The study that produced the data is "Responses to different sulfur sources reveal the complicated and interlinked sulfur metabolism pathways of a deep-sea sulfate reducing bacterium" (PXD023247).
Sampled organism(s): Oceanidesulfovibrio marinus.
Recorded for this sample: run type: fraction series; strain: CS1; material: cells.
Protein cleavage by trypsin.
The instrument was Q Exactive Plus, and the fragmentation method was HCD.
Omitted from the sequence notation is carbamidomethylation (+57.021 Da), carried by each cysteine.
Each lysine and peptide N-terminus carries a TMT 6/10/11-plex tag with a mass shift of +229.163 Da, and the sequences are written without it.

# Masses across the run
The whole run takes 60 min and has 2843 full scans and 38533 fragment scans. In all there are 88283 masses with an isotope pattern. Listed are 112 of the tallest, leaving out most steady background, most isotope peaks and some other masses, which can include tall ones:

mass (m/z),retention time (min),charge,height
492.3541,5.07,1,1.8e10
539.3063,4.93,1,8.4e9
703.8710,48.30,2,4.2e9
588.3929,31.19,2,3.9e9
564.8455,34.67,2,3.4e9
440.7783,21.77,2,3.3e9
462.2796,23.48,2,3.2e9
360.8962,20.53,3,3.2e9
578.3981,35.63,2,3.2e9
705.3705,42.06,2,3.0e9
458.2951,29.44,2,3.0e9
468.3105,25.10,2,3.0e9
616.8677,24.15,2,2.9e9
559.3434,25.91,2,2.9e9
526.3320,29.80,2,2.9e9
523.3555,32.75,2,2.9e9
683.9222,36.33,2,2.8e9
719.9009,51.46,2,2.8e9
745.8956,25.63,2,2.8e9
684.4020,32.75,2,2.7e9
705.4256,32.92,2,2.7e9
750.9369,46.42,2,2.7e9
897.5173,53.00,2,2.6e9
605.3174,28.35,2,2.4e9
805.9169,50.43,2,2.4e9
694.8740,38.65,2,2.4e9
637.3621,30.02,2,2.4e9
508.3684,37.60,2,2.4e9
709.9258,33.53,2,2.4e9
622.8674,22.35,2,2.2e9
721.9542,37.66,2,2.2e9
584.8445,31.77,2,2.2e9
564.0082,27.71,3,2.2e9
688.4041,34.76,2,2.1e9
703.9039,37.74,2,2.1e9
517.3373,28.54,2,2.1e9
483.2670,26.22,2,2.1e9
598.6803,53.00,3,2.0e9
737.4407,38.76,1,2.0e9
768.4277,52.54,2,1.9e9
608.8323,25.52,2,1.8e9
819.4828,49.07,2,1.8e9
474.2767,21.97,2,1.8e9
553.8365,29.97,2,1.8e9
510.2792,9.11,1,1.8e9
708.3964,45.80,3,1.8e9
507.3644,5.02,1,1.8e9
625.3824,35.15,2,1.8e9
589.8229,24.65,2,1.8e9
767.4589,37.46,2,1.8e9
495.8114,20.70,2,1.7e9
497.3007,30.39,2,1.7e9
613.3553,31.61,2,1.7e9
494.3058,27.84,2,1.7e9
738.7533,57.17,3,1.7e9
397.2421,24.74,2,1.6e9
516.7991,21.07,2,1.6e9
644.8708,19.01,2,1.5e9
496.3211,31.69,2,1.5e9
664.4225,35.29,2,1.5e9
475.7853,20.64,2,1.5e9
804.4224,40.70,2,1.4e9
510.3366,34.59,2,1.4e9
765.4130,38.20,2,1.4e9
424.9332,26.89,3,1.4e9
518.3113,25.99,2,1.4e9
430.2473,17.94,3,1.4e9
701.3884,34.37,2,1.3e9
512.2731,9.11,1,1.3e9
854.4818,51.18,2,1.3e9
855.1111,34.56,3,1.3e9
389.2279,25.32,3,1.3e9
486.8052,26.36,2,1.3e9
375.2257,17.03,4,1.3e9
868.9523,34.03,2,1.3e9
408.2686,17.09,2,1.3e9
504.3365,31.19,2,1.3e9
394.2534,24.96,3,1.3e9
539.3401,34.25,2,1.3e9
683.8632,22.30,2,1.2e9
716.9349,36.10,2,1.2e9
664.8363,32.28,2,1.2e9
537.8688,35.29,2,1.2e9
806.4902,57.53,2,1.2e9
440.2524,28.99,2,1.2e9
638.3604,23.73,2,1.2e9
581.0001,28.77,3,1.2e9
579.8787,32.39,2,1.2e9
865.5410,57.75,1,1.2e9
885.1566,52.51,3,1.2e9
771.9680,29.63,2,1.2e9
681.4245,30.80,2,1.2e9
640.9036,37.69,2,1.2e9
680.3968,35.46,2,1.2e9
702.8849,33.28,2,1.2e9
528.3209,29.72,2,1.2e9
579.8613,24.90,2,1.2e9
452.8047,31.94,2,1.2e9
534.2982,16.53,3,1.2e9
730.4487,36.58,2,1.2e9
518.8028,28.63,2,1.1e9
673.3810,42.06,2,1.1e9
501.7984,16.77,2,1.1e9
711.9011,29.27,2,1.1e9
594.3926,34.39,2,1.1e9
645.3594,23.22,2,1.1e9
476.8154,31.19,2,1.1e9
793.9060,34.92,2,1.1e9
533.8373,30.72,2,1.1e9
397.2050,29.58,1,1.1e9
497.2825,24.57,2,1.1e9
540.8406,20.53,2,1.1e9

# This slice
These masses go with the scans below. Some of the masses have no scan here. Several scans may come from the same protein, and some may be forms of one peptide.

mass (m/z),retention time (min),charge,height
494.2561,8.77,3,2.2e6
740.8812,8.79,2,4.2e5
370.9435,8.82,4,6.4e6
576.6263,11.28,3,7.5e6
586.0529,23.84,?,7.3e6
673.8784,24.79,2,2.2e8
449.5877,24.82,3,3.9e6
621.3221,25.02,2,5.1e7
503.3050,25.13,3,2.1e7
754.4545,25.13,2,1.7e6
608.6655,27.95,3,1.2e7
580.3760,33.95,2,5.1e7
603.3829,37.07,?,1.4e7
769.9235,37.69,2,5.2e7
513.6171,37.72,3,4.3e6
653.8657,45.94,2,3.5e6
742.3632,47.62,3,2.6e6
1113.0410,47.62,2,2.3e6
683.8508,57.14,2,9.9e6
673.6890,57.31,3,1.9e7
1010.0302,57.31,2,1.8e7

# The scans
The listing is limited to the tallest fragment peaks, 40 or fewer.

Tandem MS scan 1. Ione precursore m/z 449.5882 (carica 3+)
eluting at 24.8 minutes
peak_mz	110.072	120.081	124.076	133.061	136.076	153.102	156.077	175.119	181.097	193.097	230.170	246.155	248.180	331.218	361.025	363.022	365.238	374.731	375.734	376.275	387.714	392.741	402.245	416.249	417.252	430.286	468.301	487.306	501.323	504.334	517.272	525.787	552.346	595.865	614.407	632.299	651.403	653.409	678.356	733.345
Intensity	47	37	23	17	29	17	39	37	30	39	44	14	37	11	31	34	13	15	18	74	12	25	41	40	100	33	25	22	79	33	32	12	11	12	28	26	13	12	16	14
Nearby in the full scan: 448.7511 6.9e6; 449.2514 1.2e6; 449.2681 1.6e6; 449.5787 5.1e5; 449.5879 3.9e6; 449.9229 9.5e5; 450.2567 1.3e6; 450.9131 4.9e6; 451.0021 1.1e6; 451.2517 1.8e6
Matched peaks: 175.119 y1, 246.155 y2, 402.245 y4, 517.272 y5, 632.299 y6, 733.345 y7, 331.218 b1, 430.286 b2, 501.323 b3, 614.407 b4, 230.170 cleaved tag
Proposed peptide: TVALTDDGVAR [99%]

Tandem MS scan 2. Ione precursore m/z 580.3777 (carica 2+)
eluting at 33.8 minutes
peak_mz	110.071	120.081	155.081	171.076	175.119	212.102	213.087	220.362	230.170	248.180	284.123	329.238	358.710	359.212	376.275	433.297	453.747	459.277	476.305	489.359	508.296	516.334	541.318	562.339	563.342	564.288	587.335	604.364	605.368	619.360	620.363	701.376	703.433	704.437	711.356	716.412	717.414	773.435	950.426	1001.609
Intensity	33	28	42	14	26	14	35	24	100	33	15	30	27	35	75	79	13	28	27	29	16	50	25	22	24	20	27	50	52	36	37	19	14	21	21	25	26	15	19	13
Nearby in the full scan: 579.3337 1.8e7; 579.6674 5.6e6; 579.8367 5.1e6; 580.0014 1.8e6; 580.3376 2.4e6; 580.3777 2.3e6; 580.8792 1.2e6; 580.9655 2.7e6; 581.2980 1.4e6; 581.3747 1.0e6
Matched peaks: no assignments
Proposed peptide: no confident match
Part of the spectrum fits: GTAQNPDIFFQNR/3 at m/z 579.64, with 175.119 y1, 459.277 b3, 564.288 y4, 587.335 b4, 701.376 b5, 711.356 y5

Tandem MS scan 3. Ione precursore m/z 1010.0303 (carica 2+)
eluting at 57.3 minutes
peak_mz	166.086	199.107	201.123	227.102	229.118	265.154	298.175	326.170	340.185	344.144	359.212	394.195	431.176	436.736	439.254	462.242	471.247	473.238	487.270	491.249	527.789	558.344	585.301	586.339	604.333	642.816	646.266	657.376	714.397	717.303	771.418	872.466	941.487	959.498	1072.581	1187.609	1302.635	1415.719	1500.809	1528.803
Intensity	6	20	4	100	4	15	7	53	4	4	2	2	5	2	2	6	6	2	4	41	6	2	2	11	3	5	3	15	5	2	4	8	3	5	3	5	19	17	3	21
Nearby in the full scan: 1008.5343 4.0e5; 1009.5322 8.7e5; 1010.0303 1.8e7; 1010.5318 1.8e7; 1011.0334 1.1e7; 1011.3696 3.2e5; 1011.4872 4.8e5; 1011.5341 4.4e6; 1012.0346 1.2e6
Matched peaks: 166.086 y1, 265.154 y2, 394.195 y3, 491.249 y4, 604.333 y5, 359.212 b1, 487.270 b2, 586.339 b3, 657.376 b4, 714.397 b5, 771.418 b6, 872.466 b7, 959.498 b8, 1072.581 b9, 1187.609 b10, 1302.635 b11, 1415.719 b12, 1528.803 b13, 473.238 y4-H2O, 941.487 b8-H2O, 558.344 a3, 1500.809 a13, 199.107 PE-CO internal, 201.123 SL internal, 227.102 PE internal, 229.118 LD internal, 326.170 PEV internal, 340.185 LPE internal, 344.144 LDD internal, 431.176 SLDD internal, 439.254 DLLP internal
Proposed peptide: EQVAGGTSLDDLLPEVF [99%]

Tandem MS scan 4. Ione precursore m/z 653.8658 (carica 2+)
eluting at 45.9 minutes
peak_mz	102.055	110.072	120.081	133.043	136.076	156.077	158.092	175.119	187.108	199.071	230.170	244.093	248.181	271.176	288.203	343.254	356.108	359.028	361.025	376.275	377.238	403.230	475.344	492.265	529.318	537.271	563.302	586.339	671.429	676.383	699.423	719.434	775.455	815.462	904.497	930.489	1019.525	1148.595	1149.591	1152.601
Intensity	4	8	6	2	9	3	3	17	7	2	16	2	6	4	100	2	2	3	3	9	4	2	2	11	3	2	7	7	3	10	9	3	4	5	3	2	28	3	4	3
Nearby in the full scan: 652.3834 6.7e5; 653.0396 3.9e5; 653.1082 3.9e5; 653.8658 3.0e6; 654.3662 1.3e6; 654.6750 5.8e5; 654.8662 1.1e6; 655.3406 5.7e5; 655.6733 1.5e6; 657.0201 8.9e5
Matched peaks: 175.119 y1, 288.203 y2, 403.230 y3, 815.462 y7, 930.489 y8, 377.238 b1, 492.265 b2, 563.302 b3, 676.383 b4, 775.455 b5, 904.497 b6, 1019.525 b7, 158.092 y1-NH3, 271.176 y2-NH3, 102.055 E immonium, 120.081 F immonium, 230.170 cleaved tag
Proposed peptide: FN[+0.9840]AIVEDIR [99%]

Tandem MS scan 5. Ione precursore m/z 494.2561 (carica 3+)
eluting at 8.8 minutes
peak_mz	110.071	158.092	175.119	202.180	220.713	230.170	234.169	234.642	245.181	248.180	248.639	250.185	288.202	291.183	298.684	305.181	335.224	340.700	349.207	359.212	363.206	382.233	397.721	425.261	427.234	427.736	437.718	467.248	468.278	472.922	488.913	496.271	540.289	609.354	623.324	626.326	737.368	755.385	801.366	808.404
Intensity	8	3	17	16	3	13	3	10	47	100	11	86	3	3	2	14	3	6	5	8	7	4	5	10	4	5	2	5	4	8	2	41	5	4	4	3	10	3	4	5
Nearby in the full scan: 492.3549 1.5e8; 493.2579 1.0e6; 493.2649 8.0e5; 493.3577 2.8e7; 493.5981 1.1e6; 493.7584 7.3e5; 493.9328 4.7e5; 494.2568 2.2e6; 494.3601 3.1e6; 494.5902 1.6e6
Matched peaks: 175.119 y1, 288.202 y2, 425.261 y3, 540.289 y4, 801.366 y6, 359.212 b1, 496.271 b2, 248.639 b2++, 609.354 b3, 305.181 b3++, 340.700 b4++, 397.721 b5++, 158.092 y1-NH3, 623.324 y5-CH4SO, 737.368 y6-CH4SO, 808.404 y7-CH4SO, 468.278 a2, 472.922 prec-CH4SO+++, 110.071 H immonium, 230.170 cleaved tag
Proposed peptide: EHLANM[+15.9949]DHLR [99%]

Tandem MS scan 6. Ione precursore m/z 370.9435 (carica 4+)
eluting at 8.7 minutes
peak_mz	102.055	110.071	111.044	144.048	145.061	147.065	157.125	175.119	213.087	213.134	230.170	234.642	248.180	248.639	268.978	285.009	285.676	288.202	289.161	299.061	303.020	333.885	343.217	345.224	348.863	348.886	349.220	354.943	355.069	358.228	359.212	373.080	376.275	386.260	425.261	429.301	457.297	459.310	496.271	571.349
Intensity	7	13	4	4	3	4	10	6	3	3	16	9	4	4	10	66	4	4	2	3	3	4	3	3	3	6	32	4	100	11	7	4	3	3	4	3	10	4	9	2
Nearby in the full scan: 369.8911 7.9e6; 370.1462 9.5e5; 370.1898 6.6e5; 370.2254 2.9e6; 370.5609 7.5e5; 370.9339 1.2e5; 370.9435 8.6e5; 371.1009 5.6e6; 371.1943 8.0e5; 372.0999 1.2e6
The same neutral mass as scan 5, at another charge and at about the same time. The peaks in common include scan 5's b1, b2, b2++, y1, y2 and y3.
Matched peaks: 175.119 y1, 288.202 y2, 425.261 y3, 213.134 y3++, 359.212 b1, 496.271 b2, 248.639 b2++, 354.943 prec-CH4SO++++, 102.055 E immonium, 110.071 H immonium, 230.170 cleaved tag
Proposed peptide: EHLANM[+15.9949]DHLR [90%]

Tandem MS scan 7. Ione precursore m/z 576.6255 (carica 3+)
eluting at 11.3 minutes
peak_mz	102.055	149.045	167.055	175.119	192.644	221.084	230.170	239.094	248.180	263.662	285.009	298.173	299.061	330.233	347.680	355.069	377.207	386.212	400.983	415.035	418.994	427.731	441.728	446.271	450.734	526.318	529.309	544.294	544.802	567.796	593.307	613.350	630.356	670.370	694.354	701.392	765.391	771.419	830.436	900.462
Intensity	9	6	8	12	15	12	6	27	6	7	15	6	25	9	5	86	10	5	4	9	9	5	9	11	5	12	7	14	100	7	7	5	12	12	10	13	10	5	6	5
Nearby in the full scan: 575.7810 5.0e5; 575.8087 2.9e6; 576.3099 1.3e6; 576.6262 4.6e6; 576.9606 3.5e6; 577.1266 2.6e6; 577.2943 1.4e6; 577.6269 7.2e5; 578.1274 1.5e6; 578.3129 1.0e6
Matched peaks: no assignments
Proposed peptide: unassigned

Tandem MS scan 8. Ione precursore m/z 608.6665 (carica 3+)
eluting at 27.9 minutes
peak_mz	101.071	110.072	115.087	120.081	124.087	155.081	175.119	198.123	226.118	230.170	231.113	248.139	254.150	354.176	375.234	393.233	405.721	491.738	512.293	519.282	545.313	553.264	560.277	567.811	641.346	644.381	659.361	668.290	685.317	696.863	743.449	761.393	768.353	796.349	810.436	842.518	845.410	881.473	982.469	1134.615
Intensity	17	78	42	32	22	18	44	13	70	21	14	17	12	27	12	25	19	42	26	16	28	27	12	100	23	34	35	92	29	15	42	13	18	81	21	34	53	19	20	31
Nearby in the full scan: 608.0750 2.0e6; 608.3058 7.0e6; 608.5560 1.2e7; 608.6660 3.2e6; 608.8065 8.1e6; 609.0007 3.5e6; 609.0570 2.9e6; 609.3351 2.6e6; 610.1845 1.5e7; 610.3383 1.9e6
Matched peaks: 175.119 y1, 560.277 y4, 845.410 y7, 982.469 y8, 491.738 y8++, 545.313 b3, 644.381 b4, 743.449 b5, 842.518 b6, 101.071 Q immonium, 110.072 H immonium, 230.170 cleaved tag
Proposed peptide: TVDVVVHGIDEQQR [99%]

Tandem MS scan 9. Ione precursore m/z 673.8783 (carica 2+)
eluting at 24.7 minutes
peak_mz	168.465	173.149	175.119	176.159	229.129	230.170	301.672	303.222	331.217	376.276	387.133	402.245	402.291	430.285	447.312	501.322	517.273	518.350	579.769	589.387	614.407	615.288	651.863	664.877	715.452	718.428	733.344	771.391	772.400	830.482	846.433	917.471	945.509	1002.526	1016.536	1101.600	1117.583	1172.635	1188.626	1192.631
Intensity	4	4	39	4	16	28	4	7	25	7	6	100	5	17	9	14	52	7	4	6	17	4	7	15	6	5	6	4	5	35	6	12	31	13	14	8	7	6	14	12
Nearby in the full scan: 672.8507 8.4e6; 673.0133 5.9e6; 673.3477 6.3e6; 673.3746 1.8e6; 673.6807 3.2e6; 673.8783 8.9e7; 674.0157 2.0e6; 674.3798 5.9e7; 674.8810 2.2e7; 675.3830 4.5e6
The same neutral mass as scan 1, at another charge and at about the same time. Recurring here: that scan's b1, b2, b3, b4, y1, y4, y5 and y7.
Matched peaks: 175.119 y1, 402.245 y4, 517.273 y5, 733.344 y7, 846.433 y8, 917.471 y9, 1016.536 y10, 331.217 b1, 430.285 b2, 501.322 b3, 614.407 b4, 715.452 b5, 830.482 b6, 945.509 b7, 1002.526 b8, 1101.600 b9, 1172.635 b10, 229.129 y2-NH3, 303.222 a1, 402.291 a2, 664.877 prec-H2O++, 230.170 cleaved tag
Proposed peptide: TVALTDDGVAR [99%]

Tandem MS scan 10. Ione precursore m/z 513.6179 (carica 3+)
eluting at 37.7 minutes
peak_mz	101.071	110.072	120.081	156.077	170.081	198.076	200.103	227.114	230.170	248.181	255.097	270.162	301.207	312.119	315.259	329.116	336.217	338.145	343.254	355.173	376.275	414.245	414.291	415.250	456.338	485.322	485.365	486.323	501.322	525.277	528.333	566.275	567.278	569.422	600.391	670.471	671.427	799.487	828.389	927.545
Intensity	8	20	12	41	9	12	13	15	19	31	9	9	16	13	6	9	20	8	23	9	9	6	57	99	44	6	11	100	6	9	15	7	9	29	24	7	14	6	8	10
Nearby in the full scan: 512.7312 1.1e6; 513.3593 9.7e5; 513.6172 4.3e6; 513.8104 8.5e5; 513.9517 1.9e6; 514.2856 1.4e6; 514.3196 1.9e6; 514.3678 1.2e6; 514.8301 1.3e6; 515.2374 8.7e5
Matched peaks: 156.077 y1, 227.114 y2, 355.173 y3, 525.277 y5, 343.254 b1, 456.338 b2, 569.422 b3, 670.471 b4, 338.145 y3-NH3, 315.259 a1, 101.071 Q immonium, 110.072 H immonium, 230.170 cleaved tag
Proposed peptide: ILLTNDDGIQAH [99%]

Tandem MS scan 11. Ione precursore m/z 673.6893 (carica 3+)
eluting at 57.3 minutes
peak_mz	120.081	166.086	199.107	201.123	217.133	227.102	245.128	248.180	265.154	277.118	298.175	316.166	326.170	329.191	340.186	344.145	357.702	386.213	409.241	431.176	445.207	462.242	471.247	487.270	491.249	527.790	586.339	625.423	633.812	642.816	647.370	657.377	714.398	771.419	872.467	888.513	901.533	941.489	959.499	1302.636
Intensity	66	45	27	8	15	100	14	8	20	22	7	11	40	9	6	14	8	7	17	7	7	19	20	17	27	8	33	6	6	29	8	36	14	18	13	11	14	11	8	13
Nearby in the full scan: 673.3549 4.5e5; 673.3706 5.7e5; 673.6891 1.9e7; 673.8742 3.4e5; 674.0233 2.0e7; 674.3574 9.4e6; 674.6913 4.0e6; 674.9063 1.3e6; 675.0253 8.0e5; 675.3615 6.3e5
The same neutral mass as scan 3, in a different charge state and at about the same time. Recurring here: scan 3's b5, b6, b7, b8, b11, y1, y2 and y4.
Matched peaks: 166.086 y1, 265.154 y2, 491.249 y4, 487.270 b2, 586.339 b3, 657.377 b4, 714.398 b5, 771.419 b6, 872.467 b7, 959.499 b8, 1302.636 b11, 941.489 b8-H2O, 199.107 PE-CO internal, 201.123 SL internal, 227.102 PE internal, 326.170 PEV internal, 340.186 LPE internal, 344.145 LDD internal, 431.176 SLDD internal, 120.081 F immonium
Proposed peptide: EQVAGGTSLDDLLPEVF [99%]

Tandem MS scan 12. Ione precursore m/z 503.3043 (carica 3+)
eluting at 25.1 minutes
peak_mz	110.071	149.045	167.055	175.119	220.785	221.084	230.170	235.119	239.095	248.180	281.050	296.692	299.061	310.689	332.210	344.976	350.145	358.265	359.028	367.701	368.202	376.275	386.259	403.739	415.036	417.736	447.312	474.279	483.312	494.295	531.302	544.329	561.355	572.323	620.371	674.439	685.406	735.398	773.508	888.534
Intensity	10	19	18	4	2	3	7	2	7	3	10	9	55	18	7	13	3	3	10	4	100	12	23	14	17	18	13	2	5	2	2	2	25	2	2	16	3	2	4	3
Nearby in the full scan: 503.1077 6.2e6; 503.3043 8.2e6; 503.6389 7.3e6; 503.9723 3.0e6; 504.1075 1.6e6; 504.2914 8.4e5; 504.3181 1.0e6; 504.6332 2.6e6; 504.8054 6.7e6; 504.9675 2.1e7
Matched peaks: 376.275 y1, 447.312 y2, 561.355 y3, 674.439 y4, 773.508 y5, 888.534 y6, 386.259 b2, 483.312 b3, 620.371 b4, 310.689 b4++, 735.398 b5, 368.202 b5++, 417.736 b6++, 474.279 b7++, 531.302 b8++, 544.329 y3-NH3, 358.265 a2, 235.119 PH internal, 350.145 PHD internal, 110.071 H immonium, 230.170 cleaved tag
Proposed peptide: GVPHDVLNAK [99%]

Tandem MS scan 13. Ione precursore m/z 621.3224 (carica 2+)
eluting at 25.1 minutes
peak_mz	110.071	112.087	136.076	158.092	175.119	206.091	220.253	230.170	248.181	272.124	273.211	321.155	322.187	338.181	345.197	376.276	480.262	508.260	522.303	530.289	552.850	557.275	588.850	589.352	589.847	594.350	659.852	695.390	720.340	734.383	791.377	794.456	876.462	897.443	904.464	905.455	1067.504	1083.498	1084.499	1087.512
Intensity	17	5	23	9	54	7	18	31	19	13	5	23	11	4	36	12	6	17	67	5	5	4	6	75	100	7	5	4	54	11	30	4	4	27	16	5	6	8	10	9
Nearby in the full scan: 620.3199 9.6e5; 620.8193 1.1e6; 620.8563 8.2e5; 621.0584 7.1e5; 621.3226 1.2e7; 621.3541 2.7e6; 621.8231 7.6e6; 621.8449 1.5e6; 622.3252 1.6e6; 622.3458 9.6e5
Matched peaks: 175.119 y1, 338.181 y2, 522.303 y4, 734.383 y6, 897.443 y7, 345.197 b1, 508.260 b2, 720.340 b4, 791.377 b5, 904.464 b6, 158.092 y1-NH3, 321.155 y2-NH3, 480.262 a2, 876.462 a6, 112.087 R-NH3 immonium, 136.076 Y immonium, 230.170 cleaved tag
Proposed peptide: DYPDAIYR [99%]

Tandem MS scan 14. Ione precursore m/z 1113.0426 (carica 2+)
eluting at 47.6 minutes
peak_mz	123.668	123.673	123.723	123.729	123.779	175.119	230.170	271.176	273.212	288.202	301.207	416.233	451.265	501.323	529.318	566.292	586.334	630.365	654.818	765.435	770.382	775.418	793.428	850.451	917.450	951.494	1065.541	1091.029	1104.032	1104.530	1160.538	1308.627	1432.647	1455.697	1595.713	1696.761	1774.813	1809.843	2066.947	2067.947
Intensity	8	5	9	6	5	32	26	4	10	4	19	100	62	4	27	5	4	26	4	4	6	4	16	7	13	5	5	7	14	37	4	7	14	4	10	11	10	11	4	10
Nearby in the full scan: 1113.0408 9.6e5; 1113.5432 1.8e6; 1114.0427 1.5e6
Matched peaks: 175.119 y1, 288.202 y2, 451.265 y3, 566.292 y4, 770.382 y6, 917.450 y7, 1160.538 y9, 1432.647 y12, 1595.713 y13, 1696.761 y14, 1809.843 y15, 301.207 b1, 416.233 b2, 529.318 b3, 630.365 b4, 793.428 b5, 850.451 b6, 951.494 b7, 1065.541 b8, 1308.627 b10, 1455.697 b11, 1774.813 b14, 271.176 y2-NH3, 775.418 b5-H2O, 273.212 a1, 501.323 a3, 765.435 a5, 1104.032 prec-H2O++, 1104.530 prec-NH3++, 230.170 cleaved tag
Proposed peptide: ADITYGTNNEFGFDYLR [99%]

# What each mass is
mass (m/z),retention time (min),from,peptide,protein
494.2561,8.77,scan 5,EHLANM[+15.9949]DHLR,secA
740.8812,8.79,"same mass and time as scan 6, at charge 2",EHLANM[+15.9949]DHLR,secA
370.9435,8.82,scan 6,EHLANM[+15.9949]DHLR,secA
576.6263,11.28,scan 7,no label,-
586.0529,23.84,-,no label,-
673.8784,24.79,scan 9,TVALTDDGVAR,secA
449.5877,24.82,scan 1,TVALTDDGVAR,secA
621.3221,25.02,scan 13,DYPDAIYR,secA
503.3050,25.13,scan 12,GVPHDVLNAK,secA
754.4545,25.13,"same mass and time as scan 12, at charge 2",GVPHDVLNAK,secA
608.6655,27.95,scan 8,TVDVVVHGIDEQQR,secA
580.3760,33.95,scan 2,no label,-
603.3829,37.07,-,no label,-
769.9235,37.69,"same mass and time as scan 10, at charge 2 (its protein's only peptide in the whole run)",ILLTNDDGIQAH,surE (rests on one peptide)
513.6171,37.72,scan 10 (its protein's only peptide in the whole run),ILLTNDDGIQAH,surE (rests on one peptide)
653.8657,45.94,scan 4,FN[+0.9840]AIVEDIR,secA
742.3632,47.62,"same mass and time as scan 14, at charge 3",ADITYGTNNEFGFDYLR,secA
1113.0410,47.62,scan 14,ADITYGTNNEFGFDYLR,secA
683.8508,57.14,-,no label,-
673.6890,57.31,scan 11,EQVAGGTSLDDLLPEVF,secA
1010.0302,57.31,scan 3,EQVAGGTSLDDLLPEVF,secA

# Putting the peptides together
- Scans 1, 3, 4, 5, 6, 8, 9, 11, 12, 13 and 14: 8 peptides of Protein translocase subunit SecA (secA, A0A6P1ZP92). These scans cover residues 52-68, 153-166, 172-188, 260-270, 404-411, 417-425, 455-464 and 722-731 of its 839 residues.